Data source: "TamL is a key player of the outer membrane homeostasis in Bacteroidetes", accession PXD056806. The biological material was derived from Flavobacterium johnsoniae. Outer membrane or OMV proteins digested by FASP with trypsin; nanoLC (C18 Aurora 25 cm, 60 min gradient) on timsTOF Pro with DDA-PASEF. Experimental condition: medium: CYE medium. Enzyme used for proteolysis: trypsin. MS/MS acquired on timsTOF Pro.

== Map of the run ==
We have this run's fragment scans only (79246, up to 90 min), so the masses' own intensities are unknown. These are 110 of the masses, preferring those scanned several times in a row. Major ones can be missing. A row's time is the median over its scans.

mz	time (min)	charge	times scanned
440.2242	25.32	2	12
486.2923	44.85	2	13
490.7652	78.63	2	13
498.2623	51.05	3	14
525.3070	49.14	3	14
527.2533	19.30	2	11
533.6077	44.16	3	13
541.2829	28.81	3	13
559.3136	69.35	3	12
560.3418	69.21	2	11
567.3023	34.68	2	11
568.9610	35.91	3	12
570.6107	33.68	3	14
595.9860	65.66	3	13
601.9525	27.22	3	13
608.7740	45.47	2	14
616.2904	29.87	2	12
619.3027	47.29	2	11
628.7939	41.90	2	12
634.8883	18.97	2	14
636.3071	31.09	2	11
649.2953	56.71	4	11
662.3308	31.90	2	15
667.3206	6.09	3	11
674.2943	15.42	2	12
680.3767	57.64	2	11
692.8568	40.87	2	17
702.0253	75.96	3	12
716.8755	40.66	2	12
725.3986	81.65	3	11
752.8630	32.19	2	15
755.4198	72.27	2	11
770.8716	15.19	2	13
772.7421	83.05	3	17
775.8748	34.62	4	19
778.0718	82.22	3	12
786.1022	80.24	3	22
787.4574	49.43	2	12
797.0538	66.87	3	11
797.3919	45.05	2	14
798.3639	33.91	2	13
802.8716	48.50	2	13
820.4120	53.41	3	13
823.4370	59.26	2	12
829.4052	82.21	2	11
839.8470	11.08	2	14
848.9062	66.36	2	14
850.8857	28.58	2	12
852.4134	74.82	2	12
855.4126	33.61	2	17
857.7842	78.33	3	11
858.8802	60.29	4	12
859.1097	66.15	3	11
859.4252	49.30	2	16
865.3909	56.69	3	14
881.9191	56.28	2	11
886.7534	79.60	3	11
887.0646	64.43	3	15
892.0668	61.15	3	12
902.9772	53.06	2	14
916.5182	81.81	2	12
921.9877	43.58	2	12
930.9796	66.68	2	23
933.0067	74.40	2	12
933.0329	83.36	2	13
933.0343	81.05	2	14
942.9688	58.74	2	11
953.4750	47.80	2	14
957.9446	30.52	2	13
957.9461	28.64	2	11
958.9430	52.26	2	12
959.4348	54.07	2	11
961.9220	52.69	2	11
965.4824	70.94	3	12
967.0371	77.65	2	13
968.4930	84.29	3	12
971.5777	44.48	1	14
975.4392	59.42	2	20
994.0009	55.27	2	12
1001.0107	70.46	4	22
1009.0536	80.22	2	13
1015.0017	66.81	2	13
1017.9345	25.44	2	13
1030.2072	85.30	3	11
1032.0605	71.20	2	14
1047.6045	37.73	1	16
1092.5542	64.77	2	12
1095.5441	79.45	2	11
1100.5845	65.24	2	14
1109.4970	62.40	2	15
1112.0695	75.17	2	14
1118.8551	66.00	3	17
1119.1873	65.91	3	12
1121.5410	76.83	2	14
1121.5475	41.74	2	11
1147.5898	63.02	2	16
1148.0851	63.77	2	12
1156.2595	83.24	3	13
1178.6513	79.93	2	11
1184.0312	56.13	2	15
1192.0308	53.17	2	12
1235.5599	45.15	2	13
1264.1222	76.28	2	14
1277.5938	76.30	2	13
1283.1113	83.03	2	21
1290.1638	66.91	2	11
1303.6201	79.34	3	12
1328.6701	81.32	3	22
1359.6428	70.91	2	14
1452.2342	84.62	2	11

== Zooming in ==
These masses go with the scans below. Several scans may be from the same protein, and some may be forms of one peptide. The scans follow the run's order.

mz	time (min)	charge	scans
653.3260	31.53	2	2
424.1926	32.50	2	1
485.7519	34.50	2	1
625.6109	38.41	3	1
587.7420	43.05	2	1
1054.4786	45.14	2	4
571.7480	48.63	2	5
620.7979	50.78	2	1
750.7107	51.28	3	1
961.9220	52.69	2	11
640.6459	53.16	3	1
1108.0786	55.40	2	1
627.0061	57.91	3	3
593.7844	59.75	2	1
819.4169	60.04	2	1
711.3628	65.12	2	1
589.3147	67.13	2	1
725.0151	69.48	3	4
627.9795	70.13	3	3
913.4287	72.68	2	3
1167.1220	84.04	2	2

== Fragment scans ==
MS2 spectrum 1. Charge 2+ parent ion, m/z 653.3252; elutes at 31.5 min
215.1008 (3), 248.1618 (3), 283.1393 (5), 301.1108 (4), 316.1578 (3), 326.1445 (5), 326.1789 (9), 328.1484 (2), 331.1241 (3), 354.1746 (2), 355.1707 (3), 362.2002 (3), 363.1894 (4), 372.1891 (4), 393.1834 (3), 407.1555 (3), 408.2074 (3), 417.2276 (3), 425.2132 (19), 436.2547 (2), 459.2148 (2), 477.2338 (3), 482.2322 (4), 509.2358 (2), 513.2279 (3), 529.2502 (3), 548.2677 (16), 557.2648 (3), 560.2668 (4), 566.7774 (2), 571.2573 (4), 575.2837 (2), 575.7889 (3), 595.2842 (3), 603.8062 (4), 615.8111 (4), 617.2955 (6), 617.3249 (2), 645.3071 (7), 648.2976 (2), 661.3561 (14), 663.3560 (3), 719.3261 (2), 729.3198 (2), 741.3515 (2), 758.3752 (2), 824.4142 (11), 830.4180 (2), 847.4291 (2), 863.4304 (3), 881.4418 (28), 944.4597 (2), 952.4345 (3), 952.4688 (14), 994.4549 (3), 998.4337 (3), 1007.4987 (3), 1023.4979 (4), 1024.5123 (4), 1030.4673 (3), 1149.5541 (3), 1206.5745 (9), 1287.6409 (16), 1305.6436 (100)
Assignment: GVS(-18.01)GAAGYIADNTK
How sure: 85%
Lower-ranked matches: none
Fragment matches:
m/z 248.1618: y2
m/z 362.2002: y3
m/z 477.2338: y4
m/z 548.2677: y5
m/z 661.3561: y6
m/z 824.4142: y7
m/z 881.4418: y8
m/z 952.4688: y9
m/z 1023.4979: y10
m/z 1149.5541: y12
m/z 575.2837: y12++
m/z 283.1393: b4
m/z 354.1746: b5
m/z 425.2132: b6
m/z 482.2322: b7
m/z 645.3071: b8
m/z 758.3752: b9
m/z 944.4597: b11
m/z 459.2148: y4-H2O
m/z 863.4304: y8-H2O
m/z 566.7774: y12-NH3++
m/z 615.8111: y13-H2O++
m/z 1305.6436: parent
m/z 331.1241: int DNT
m/z 575.7889: y12++ isotope

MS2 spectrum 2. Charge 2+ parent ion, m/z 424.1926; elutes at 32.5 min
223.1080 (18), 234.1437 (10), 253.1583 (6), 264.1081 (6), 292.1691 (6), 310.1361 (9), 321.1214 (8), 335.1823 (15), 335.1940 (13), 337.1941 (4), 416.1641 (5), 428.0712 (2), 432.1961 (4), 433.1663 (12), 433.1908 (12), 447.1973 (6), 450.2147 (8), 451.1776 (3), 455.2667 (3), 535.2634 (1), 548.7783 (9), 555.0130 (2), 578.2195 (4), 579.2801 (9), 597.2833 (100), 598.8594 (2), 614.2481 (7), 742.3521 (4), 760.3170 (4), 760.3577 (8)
Assignment: SYFDTSK
How sure: 99%
Lower-ranked matches: none
Fragment matches:
m/z 234.1437: y2
m/z 335.1940: y3
m/z 450.2147: y4
m/z 597.2833: y5
m/z 760.3577: y6
m/z 614.2481: b5
m/z 433.1908: y4-NH3
m/z 579.2801: y5-H2O
m/z 742.3521: y6-H2O
m/z 223.1080: a2

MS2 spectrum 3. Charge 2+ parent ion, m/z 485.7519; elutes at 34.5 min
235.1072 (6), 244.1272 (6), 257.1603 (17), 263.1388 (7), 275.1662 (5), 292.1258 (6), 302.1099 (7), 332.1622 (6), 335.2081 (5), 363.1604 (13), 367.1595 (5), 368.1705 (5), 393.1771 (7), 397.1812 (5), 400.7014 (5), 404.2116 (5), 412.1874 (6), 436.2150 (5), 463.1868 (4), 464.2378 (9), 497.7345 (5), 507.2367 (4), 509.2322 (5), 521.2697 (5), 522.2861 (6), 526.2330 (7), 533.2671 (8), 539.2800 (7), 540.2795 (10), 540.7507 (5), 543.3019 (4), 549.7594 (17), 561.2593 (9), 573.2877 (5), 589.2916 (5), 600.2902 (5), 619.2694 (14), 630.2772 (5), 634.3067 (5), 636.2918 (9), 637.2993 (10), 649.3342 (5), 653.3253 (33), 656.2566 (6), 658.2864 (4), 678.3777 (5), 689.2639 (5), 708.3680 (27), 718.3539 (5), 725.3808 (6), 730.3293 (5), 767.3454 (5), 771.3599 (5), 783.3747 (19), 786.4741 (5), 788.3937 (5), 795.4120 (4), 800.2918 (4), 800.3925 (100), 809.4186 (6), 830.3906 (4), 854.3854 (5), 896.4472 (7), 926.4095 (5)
Assignment: GIFNTYQK
How sure: 99%
Lower-ranked matches: none
Fragment matches:
m/z 275.1662: y2
m/z 539.2800: y4
m/z 653.3253: y5
m/z 800.3925: y6
m/z 400.7014: y6++
m/z 533.2671: b5
m/z 257.1603: y2-H2O
m/z 521.2697: y4-H2O
m/z 636.2918: y5-NH3
m/z 783.3747: y6-NH3
m/z 896.4472: y7-NH3
m/z 393.1771: int TYQ

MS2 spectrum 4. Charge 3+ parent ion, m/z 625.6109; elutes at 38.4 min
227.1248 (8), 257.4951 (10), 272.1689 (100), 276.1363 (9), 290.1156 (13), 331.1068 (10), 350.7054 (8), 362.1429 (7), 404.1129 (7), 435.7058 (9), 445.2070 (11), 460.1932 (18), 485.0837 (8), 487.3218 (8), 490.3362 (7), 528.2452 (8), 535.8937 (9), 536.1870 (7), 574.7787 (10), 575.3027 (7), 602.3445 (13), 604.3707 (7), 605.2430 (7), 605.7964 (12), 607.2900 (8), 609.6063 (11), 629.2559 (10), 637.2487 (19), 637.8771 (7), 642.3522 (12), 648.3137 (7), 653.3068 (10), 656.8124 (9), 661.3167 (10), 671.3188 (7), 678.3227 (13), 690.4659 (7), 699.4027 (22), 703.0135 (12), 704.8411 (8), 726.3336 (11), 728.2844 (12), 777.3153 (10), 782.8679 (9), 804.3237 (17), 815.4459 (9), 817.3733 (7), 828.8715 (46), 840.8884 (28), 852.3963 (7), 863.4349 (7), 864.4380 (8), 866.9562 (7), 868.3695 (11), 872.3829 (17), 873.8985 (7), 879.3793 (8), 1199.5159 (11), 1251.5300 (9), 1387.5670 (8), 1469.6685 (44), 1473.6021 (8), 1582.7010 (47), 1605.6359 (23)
Assignment: MSADMESIM(+15.99)KGYQDPR
How sure: 98%
Lower-ranked matches: none
Fragment matches:
m/z 272.1689: y2
m/z 678.3227: y5
m/z 863.4349: y7
m/z 605.7964: y10++
m/z 828.8715: y14++
m/z 872.3829: y15++
m/z 290.1156: b3
m/z 536.1870: b5
m/z 661.3167: y11-H2O++

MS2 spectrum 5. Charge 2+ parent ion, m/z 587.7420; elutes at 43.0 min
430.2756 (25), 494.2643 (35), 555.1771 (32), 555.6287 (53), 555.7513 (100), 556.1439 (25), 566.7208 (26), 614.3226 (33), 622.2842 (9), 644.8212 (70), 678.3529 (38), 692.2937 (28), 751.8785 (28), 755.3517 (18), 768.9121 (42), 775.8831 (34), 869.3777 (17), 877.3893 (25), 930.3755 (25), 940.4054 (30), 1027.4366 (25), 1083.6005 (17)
Assignment: M(+15.99)SADMESIM(+15.99)K
How sure: 80%
Lower-ranked matches: M(+15.99)SADM(+15.99)ESIMK (10%)
Fragment matches (best match):
m/z 494.2643: y4
m/z 869.3777: y7
m/z 940.4054: y8
m/z 1027.4366: y9

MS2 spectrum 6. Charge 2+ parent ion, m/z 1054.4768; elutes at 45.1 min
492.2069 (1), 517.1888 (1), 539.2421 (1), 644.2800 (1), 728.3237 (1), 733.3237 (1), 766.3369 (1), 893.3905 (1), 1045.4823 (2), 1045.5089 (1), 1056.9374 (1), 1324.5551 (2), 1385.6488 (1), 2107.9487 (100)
Assignment: IDAGEASTFESTDMTGYKGK
How sure: 60%
Lower-ranked matches: none
Fragment matches:
m/z 644.2800: b7
m/z 1324.5551: b13
m/z 539.2421: b6-H2O
m/z 1045.4823: parent-H2O++
m/z 2107.9487: parent

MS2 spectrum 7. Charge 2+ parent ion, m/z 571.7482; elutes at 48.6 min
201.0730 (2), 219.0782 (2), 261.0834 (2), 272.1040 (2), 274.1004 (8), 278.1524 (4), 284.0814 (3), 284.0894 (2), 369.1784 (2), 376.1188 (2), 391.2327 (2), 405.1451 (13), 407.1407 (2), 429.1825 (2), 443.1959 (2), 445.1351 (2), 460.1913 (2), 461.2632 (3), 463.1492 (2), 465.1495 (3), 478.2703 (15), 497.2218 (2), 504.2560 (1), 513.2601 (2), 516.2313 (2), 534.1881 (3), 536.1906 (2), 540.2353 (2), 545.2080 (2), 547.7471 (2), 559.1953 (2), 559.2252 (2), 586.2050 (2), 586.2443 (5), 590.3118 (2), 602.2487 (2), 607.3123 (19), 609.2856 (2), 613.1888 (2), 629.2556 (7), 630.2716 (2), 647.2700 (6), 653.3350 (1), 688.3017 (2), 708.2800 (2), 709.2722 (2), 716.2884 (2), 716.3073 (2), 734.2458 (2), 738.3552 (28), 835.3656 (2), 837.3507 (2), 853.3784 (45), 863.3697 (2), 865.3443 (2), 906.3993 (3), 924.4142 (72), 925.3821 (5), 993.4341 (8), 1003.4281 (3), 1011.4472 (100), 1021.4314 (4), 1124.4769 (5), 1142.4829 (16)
Assignment: MSADMESIMK
How sure: 99%
Lower-ranked matches: none
Fragment matches:
m/z 278.1524: y2
m/z 391.2327: y3
m/z 478.2703: y4
m/z 607.3123: y5
m/z 738.3552: y6
m/z 853.3784: y7
m/z 924.4142: y8
m/z 1011.4472: y9
m/z 219.0782: b2
m/z 405.1451: b4
m/z 536.1906: b5
m/z 865.3443: b8
m/z 835.3656: y7-H2O
m/z 906.3993: y8-H2O
m/z 993.4341: y9-H2O
m/z 497.2218: y9-H2O++
m/z 201.0730: b2-H2O
m/z 272.1040: b3-H2O
m/z 734.2458: b7-H2O
m/z 837.3507: a8
m/z 1142.4829: parent
m/z 376.1188: int DME
m/z 463.1492: int DMES

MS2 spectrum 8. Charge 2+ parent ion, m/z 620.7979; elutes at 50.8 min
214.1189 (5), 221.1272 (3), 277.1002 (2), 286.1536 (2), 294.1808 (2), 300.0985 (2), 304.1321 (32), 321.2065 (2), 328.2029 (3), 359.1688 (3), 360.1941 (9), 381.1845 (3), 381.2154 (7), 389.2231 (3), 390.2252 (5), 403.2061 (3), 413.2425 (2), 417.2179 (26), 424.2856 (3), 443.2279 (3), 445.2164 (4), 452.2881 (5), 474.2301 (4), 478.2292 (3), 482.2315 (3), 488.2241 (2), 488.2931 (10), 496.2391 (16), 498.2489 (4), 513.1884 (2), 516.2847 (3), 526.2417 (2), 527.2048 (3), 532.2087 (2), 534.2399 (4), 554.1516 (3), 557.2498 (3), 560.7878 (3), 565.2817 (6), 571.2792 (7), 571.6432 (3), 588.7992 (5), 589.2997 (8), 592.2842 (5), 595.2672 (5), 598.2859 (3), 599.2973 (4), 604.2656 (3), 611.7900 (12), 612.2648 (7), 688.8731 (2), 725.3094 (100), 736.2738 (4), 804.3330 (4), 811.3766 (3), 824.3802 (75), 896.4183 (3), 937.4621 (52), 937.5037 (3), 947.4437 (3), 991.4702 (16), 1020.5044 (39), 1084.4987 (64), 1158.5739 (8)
Assignment: GVM(+15.99)LVNDDSFK
How sure: 99%
Lower-ranked matches: none
Fragment matches:
m/z 294.1808: y2
m/z 381.2154: y3
m/z 496.2391: y4
m/z 725.3094: y6
m/z 824.3802: y7
m/z 937.4621: y8
m/z 1084.4987: y9
m/z 592.2842: y10++
m/z 304.1321: b3
m/z 417.2179: b4
m/z 516.2847: b5
m/z 478.2292: y4-H2O
m/z 1020.5044: y9-CH4SO
m/z 534.2399: y9-NH3++
m/z 452.2881: b5-CH4SO
m/z 389.2231: a4
m/z 488.2931: a5
m/z 588.7992: parent-CH4SO++
m/z 611.7900: parent-H2O++
m/z 214.1189: int VN
m/z 360.1941: int VM(+15.99)L

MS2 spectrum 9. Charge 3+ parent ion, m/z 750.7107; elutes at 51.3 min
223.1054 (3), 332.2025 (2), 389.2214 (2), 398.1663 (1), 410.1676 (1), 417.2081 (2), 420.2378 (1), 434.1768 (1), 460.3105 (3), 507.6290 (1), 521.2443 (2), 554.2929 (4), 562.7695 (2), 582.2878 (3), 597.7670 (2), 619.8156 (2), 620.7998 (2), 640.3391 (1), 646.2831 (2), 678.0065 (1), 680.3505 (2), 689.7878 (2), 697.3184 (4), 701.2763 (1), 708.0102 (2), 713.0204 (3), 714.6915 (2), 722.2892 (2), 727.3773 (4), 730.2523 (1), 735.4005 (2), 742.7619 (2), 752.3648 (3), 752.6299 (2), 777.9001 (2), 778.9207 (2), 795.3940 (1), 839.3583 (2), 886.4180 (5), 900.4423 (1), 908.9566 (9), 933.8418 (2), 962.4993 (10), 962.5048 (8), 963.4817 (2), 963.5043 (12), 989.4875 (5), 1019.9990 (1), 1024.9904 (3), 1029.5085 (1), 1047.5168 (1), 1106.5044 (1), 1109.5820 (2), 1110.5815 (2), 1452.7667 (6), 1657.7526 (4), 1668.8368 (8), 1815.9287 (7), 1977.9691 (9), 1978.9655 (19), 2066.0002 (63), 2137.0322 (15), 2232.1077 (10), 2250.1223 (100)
Assignment: LASYFDTSKQFPNEYKGVR
How sure: 50%
Lower-ranked matches: IASYFDTSKQFPNEYKGVR (50%)
Fragment matches (best match):
m/z 962.5048: y8
m/z 1109.5820: y9
m/z 1452.7667: y12
m/z 1668.8368: y14
m/z 1978.9655: y16
m/z 2066.0002: y17
m/z 2137.0322: y18
m/z 713.0204: y18+++
m/z 582.2878: b5
m/z 697.3184: b6
m/z 1024.9904: y17-NH3++
m/z 417.2081: b4-H2O
m/z 562.7695: b10-NH3++
m/z 1029.5085: b18-H2O++
m/z 2250.1223: parent
m/z 1110.5815: y9 isotope

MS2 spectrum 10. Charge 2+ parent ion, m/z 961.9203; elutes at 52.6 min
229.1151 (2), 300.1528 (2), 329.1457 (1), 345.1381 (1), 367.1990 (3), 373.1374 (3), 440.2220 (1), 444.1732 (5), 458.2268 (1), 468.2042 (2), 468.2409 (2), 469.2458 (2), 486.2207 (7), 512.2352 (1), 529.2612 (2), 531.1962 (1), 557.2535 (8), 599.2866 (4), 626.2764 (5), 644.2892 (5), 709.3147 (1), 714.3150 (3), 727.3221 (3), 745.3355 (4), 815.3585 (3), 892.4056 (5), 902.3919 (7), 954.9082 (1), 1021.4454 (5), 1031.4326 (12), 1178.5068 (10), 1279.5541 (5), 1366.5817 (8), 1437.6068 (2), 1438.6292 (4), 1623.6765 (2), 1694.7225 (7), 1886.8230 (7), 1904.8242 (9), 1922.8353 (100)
Assignment: IDAGEASTFESTDMTGYK
How sure: 99%
Lower-ranked matches: none
Fragment matches:
m/z 367.1990: y3
m/z 468.2409: y4
m/z 599.2866: y5
m/z 714.3150: y6
m/z 815.3585: y7
m/z 902.3919: y8
m/z 1031.4326: y9
m/z 1178.5068: y10
m/z 1279.5541: y11
m/z 1366.5817: y12
m/z 1437.6068: y13
m/z 1623.6765: y15
m/z 1694.7225: y16
m/z 229.1151: b2
m/z 300.1528: b3
m/z 486.2207: b5
m/z 557.2535: b6
m/z 644.2892: b7
m/z 745.3355: b8
m/z 892.4056: b9
m/z 1021.4454: b10
m/z 468.2042: b5-H2O
m/z 626.2764: b7-H2O
m/z 727.3221: b8-H2O
m/z 458.2268: a5
m/z 529.2612: a6
m/z 1922.8353: parent
m/z 329.1457: int AGEA
m/z 345.1381: int GEAS
m/z 373.1374: int DAGE

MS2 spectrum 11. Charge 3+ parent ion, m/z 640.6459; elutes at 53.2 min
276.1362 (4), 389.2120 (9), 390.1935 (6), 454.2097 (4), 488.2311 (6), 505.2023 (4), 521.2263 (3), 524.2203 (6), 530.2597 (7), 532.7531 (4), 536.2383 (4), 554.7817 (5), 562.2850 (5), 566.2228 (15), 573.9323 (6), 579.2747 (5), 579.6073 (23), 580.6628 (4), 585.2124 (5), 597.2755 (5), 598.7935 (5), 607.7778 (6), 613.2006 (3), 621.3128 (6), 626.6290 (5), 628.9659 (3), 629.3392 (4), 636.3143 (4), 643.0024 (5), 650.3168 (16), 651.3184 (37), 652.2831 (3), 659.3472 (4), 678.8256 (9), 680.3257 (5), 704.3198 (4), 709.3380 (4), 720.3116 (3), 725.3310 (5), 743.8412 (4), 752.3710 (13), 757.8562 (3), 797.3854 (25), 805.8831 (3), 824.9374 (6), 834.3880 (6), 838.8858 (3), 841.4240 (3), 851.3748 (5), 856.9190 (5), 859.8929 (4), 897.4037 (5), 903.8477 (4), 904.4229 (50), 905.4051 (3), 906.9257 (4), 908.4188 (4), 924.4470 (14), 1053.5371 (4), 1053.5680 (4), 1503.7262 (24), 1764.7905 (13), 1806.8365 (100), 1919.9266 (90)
Assignment: LAS(-18.01)YFDTSKQFPNEYK
How sure: 45%
Lower-ranked matches: IAS(-18.01)YFDTSKQFPNEYK (45%)
Fragment matches (best match):
m/z 650.3168: y5
m/z 797.3854: y6
m/z 1053.5371: y8
m/z 621.3128: y10++
m/z 678.8256: y11++
m/z 1503.7262: y12
m/z 752.3710: y12++
m/z 579.2747: y14+++
m/z 1806.8365: y15
m/z 562.2850: b10++
m/z 805.8831: b14++
m/z 536.2383: y4-NH3
m/z 390.1935: y6-H2O++
m/z 908.4188: y7-NH3
m/z 743.8412: y12-NH3++
m/z 859.8929: y14-NH3++
m/z 1919.9266: parent

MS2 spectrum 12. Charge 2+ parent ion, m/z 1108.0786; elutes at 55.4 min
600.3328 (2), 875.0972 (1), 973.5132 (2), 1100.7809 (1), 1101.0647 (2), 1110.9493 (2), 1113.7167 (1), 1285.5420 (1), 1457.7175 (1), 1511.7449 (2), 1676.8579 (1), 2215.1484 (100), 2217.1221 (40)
Assignment: TGIAISGKSDHQDFSGIGAVVR
How sure: 60%
Lower-ranked matches: none
Fragment matches:
m/z 600.3328: b7
m/z 1457.7175: b14
m/z 2215.1484: parent

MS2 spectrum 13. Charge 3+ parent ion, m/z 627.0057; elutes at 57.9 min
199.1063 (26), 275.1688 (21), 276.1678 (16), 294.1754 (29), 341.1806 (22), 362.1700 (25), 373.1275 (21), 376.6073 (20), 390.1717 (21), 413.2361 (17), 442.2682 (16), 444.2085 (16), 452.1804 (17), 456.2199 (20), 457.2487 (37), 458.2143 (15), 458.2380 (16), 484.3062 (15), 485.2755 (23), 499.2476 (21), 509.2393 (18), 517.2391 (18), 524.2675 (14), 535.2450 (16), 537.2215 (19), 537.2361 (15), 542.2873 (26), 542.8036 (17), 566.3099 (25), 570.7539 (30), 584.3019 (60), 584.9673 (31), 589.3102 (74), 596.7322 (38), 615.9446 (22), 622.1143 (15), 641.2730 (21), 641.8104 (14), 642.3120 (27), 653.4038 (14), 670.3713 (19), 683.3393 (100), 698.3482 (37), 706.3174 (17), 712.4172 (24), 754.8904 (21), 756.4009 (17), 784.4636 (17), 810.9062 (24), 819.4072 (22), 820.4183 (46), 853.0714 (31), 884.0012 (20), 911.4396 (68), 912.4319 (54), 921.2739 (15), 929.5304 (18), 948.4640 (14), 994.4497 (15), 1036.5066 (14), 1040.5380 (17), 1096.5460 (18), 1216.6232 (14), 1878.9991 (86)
Assignment: IKELLDAGKPMPEYFK
How sure: 99%
Lower-ranked matches: none
Fragment matches:
m/z 294.1754: y2
m/z 457.2487: y3
m/z 683.3393: y5
m/z 911.4396: y7
m/z 456.2199: y7++
m/z 1096.5460: y9
m/z 584.3019: y10++
m/z 641.8104: y11++
m/z 698.3482: y12++
m/z 754.8904: y13++
m/z 819.4072: y14++
m/z 589.3102: y15+++
m/z 484.3062: b4
m/z 712.4172: b6
m/z 276.1678: y2-H2O
m/z 810.9062: y14-NH3++
m/z 1878.9991: parent
m/z 413.2361: int LLDA
m/z 537.2361: int PEYF

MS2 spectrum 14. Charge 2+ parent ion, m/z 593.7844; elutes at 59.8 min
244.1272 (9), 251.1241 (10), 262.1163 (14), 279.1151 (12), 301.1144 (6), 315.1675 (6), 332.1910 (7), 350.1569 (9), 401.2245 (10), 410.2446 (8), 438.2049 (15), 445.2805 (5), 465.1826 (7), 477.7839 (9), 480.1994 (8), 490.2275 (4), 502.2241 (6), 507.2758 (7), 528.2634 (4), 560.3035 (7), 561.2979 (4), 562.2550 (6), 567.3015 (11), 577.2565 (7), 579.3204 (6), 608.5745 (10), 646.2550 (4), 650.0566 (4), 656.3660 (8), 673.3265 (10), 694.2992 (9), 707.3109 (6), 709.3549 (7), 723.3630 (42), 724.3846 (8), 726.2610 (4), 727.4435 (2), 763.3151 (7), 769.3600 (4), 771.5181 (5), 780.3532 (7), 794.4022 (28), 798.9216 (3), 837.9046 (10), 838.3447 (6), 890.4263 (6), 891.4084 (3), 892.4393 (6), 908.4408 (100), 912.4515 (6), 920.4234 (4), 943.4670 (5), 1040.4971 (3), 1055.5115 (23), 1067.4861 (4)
Assignment: MFNAYDIANK
How sure: 99%
Lower-ranked matches: none
Fragment matches:
m/z 332.1910: y3
m/z 445.2805: y4
m/z 560.3035: y5
m/z 723.3630: y6
m/z 794.4022: y7
m/z 908.4408: y8
m/z 1055.5115: y9
m/z 528.2634: y9++
m/z 279.1151: b2
m/z 244.1272: y2-NH3
m/z 315.1675: y3-NH3
m/z 890.4263: y8-H2O
m/z 891.4084: y8-NH3
m/z 838.3447: b7-NH3
m/z 251.1241: a2
m/z 262.1163: int FN

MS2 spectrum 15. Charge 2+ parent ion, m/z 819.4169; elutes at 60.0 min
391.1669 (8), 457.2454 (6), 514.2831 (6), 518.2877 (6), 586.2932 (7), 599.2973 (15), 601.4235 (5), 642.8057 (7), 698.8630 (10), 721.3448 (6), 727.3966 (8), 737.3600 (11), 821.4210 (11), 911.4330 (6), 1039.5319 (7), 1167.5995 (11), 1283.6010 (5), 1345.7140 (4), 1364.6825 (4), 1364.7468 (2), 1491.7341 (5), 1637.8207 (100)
Assignment: ELLDAGKPMPEYFK
How sure: 90%
Lower-ranked matches: none
Fragment matches:
m/z 457.2454: y3
m/z 586.2932: y4
m/z 911.4330: y7
m/z 1039.5319: y8
m/z 1167.5995: y10
m/z 599.2973: b6
m/z 727.3966: b7
m/z 1491.7341: b13
m/z 737.3600: b13-H2O++
m/z 1637.8207: parent

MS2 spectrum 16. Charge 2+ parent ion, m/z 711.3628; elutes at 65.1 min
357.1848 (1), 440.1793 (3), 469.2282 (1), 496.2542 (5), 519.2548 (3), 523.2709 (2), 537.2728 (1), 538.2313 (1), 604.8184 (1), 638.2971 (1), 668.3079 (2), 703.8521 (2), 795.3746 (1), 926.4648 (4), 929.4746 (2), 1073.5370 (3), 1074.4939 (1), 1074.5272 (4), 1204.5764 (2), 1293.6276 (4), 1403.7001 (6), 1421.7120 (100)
Assignment: KGTSYEFLFMAK
How sure: 99%
Lower-ranked matches: none
Fragment matches:
m/z 496.2542: y4
m/z 1293.6276: y11
m/z 537.2728: b5
m/z 926.4648: b8
m/z 1073.5370: b9
m/z 1204.5764: b10
m/z 519.2548: b5-H2O
m/z 795.3746: b7-H2O
m/z 1421.7120: parent

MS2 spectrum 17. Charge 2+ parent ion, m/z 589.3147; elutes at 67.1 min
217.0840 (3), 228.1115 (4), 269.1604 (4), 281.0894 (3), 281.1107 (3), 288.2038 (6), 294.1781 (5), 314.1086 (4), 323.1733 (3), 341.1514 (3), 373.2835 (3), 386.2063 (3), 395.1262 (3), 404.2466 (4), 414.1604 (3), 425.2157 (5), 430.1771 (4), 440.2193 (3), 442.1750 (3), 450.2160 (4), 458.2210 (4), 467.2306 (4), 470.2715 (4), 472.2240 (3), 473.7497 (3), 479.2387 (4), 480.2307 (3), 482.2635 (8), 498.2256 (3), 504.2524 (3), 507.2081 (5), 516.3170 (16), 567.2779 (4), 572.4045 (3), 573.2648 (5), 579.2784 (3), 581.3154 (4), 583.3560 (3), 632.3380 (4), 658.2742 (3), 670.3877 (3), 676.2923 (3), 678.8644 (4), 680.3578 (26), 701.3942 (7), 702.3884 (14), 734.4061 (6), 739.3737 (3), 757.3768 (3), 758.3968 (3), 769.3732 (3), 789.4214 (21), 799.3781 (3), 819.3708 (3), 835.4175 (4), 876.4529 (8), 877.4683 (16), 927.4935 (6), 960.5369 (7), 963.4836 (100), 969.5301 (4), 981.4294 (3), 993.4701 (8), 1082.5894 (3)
Assignment: TISSSWLDIR
How sure: 99%
Lower-ranked matches: none
Fragment matches:
m/z 288.2038: y2
m/z 516.3170: y4
m/z 702.3884: y5
m/z 789.4214: y6
m/z 876.4529: y7
m/z 963.4836: y8
m/z 386.2063: y3-NH3
m/z 458.2210: b5-H2O
m/z 757.3768: b7-H2O

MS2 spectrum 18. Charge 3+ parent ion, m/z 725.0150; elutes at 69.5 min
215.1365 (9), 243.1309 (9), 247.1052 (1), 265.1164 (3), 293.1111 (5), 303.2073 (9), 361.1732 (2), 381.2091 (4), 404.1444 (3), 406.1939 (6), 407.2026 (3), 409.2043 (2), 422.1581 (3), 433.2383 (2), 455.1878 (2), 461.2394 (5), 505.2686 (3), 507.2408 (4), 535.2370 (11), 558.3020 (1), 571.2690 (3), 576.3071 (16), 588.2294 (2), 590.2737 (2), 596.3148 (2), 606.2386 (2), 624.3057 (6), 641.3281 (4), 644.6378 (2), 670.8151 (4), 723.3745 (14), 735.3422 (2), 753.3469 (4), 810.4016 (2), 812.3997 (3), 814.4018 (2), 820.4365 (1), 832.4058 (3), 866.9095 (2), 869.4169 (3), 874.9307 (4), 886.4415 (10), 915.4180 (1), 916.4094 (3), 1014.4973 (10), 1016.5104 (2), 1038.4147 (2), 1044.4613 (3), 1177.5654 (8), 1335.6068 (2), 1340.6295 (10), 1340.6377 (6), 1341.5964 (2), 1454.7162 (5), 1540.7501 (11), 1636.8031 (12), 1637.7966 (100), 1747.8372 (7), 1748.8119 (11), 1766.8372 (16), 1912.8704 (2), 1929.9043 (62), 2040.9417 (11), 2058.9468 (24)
Assignment: unknown
Several fragments fit a peptide of similar m/z: IEYEPSIYYQYFASDKR, charge 3, m/z 724.68; its peaks: b3 406.1939, b4 535.2370, y5 576.3071, y6 723.3745, b7 832.4058, y7 886.4415, y8 1014.4973, y9 1177.5654, y10 1340.6295, y12 1540.7501, y13 1637.7966, y14 1766.8372, y15 1929.9043, y16 2058.9468

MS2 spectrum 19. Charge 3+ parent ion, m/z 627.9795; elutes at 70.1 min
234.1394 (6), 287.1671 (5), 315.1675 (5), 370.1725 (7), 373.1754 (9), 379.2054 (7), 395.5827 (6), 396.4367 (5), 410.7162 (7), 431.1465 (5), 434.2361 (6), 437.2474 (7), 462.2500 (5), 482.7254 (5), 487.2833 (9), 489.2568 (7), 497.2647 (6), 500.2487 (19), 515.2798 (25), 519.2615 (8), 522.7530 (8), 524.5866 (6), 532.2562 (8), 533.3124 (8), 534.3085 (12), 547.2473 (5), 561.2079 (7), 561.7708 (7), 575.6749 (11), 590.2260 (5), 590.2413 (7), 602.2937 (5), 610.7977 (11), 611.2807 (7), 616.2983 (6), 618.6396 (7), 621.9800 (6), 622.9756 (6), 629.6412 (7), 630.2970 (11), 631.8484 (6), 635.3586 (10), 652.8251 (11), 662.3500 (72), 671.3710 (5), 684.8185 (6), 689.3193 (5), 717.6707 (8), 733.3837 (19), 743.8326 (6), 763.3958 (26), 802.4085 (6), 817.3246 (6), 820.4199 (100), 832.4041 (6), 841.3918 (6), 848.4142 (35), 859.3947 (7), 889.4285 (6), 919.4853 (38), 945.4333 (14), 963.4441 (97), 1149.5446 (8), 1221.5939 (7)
Assignment: KGESIFTGVDDAEWLSK
How sure: 99%
Lower-ranked matches: none
Fragment matches:
m/z 533.3124: y4
m/z 733.3837: y6
m/z 848.4142: y7
m/z 963.4441: y8
m/z 315.1675: b3
m/z 515.2798: b5
m/z 662.3500: b6
m/z 763.3958: b7
m/z 820.4199: b8
m/z 410.7162: b8++
m/z 919.4853: b9
m/z 1149.5446: b11
m/z 610.7977: b12++
m/z 945.4333: y8-H2O
m/z 522.7530: y9-H2O++
m/z 497.2647: b5-H2O
m/z 802.4085: b8-H2O
m/z 859.3947: b16-H2O++
m/z 287.1671: a3
m/z 621.9800: parent-H2O+++
m/z 500.2487: int AEWL

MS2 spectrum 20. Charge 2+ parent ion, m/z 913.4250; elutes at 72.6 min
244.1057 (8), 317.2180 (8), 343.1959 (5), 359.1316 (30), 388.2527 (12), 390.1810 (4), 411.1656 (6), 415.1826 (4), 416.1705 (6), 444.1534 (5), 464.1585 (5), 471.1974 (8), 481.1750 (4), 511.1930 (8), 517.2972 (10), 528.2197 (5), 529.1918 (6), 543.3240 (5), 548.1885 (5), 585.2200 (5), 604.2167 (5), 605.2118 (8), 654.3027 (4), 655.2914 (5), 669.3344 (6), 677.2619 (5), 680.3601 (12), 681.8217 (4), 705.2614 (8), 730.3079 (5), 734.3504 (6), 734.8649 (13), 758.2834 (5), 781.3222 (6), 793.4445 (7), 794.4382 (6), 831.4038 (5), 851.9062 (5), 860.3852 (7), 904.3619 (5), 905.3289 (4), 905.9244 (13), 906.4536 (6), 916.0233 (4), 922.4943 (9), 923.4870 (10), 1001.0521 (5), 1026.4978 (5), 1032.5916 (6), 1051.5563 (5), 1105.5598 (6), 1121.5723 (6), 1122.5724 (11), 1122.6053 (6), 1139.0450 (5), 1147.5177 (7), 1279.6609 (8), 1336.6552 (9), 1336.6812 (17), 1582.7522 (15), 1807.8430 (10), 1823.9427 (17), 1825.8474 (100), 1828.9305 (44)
Assignment: GWN(+0.98)MGGTAQELYEAGIK
How sure: 99%
Lower-ranked matches: none
Fragment matches:
m/z 317.2180: y3
m/z 388.2527: y4
m/z 517.2972: y5
m/z 680.3601: y6
m/z 793.4445: y7
m/z 922.4943: y8
m/z 1121.5723: y10
m/z 1279.6609: y12
m/z 1336.6812: y13
m/z 734.3504: y14++
m/z 1582.7522: y15
m/z 244.1057: b2
m/z 359.1316: b3
m/z 604.2167: b6
m/z 705.2614: b7
m/z 904.3619: b9
m/z 529.1918: b5-H2O
m/z 758.2834: b8-H2O
m/z 1825.8474: parent

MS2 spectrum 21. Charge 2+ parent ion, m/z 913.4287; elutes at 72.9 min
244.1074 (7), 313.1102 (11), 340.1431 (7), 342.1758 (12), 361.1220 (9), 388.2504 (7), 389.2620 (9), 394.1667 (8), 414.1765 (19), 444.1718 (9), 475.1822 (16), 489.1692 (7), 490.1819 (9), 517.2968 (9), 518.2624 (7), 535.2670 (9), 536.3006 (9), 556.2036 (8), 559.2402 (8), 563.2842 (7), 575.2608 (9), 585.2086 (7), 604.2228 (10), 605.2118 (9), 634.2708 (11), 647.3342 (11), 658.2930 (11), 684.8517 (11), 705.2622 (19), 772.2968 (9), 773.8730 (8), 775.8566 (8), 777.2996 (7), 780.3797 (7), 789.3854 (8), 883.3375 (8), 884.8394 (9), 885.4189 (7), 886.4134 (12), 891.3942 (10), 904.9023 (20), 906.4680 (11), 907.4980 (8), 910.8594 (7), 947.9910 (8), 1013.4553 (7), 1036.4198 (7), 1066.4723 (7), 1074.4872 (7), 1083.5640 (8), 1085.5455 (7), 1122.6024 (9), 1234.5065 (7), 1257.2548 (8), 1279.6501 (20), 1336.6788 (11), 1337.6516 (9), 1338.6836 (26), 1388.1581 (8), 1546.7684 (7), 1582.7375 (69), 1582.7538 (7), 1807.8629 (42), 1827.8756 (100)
The same precursor as scan 20 and at about the same time. Recurring here: that scan's b2, b6, b7, y4, y5, y12, y13 and y15.
Assignment: GWN(+0.98)MGGTAQELYEAGIK
How sure: 55%
Lower-ranked matches: none
Fragment matches:
m/z 388.2504: y4
m/z 517.2968: y5
m/z 1279.6501: y12
m/z 1336.6788: y13
m/z 1582.7375: y15
m/z 244.1074: b2
m/z 490.1819: b4
m/z 604.2228: b6
m/z 705.2622: b7
m/z 904.9023: parent-NH3++

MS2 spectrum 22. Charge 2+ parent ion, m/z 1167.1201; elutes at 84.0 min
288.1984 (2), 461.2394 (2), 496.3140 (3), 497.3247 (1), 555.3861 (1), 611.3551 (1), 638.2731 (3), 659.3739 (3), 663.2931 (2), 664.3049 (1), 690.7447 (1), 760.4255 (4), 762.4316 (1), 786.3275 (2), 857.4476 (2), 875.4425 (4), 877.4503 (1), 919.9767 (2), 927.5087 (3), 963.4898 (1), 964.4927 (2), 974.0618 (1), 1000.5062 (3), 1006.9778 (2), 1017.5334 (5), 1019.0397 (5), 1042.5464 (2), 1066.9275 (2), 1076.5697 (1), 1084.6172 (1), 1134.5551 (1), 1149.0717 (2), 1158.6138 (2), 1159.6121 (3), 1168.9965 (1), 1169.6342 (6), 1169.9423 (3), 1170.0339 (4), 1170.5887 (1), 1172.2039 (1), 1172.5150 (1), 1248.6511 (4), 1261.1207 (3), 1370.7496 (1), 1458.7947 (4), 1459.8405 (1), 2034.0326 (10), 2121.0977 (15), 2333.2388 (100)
Assignment: IVSPVYTN(+0.98)PIATISSSWLDIR
How sure: 99%
Lower-ranked matches: none
Fragment matches:
m/z 288.1984: y2
m/z 963.4898: y8
m/z 1076.5697: y9
m/z 1248.6511: y11
m/z 1458.7947: y13
m/z 2034.0326: y18
m/z 1017.5334: y18++
m/z 2121.0977: y19
m/z 496.3140: b5
m/z 659.3739: b6
m/z 760.4255: b7
m/z 875.4425: b8
m/z 1370.7496: b13
m/z 1159.6121: y10-H2O
m/z 857.4476: b8-H2O
m/z 1158.6138: parent-NH3++
m/z 2333.2388: parent
m/z 461.2394: int PVYT
m/z 964.4927: y8 isotope

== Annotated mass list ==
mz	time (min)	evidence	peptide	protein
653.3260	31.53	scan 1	GVS(-18.01)GAAGYIADNTK	RagB/SusD domain protein (A5FB66)
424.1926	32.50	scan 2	SYFDTSK	RagB/SusD domain protein (A5FB66)
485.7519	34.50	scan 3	GIFNTYQK	Fumarate hydratase class I (A0A1M5RAY2)
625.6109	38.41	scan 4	MSADMESIM(+15.99)KGYQDPR	RagB/SusD domain protein (A5FB66)
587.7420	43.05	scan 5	M(+15.99)SADMESIM(+15.99)K (site uncertain)	RagB/SusD domain protein (A5FB66)
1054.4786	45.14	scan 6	IDAGEASTFESTDMTGYKGK (uncertain)	RagB/SusD domain protein (A5FB66), if the peptide is right
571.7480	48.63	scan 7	MSADMESIMK	RagB/SusD domain protein (A5FB66)
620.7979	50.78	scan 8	GVM(+15.99)LVNDDSFK	RagB/SusD domain protein (A5FB66)
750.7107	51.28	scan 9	LASYFDTSKQFPNEYKGVR (I or L uncertain)	RagB/SusD domain protein (A5FB66)
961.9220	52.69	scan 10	IDAGEASTFESTDMTGYK	RagB/SusD domain protein (A5FB66)
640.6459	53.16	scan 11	LAS(-18.01)YFDTSKQFPNEYK (I or L uncertain)	RagB/SusD domain protein (A5FB66)
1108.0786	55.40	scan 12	TGIAISGKSDHQDFSGIGAVVR (uncertain)	RagB/SusD domain protein (A5FB66), if the peptide is right
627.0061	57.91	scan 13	IKELLDAGKPMPEYFK	Fumarate hydratase class I (A0A1M5RAY2)
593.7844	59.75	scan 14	MFNAYDIANK	RagB/SusD domain protein (A5FB66)
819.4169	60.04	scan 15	ELLDAGKPMPEYFK	Fumarate hydratase class I (A0A1M5RAY2)
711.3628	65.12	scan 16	KGTSYEFLFMAK	Fumarate hydratase class I (A0A1M5RAY2)
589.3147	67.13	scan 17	TISSSWLDIR	RagB/SusD domain protein (A5FB66)
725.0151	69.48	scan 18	unlabelled	-
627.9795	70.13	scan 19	KGESIFTGVDDAEWLSK	a variant or close relative of Fumarate hydratase class I (A0A1M5RAY2)
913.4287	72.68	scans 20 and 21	GWN(+0.98)MGGTAQELYEAGIK	RagB/SusD domain protein (A5FB66)
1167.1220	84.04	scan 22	IVSPVYTN(+0.98)PIATISSSWLDIR	RagB/SusD domain protein (A5FB66)

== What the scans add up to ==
- Scans 1, 2, 4, 5, 7, 8, 9, 10, 11, 14, 17, 20 and 22: 12 peptides of RagB/SusD domain protein (Fjoh_4558, A5FB66). These scans cover residues 116-125, 194-211, 253-319, 364-380 and 387-400 of its 526 residues. Scans 6, 12 and 21 may belong here too.
- Scans 3, 13, 15, 16 and 19: 5 peptides of Fumarate hydratase class I (SAMN05444388_10878, A0A1M5RAY2) or of its close relatives.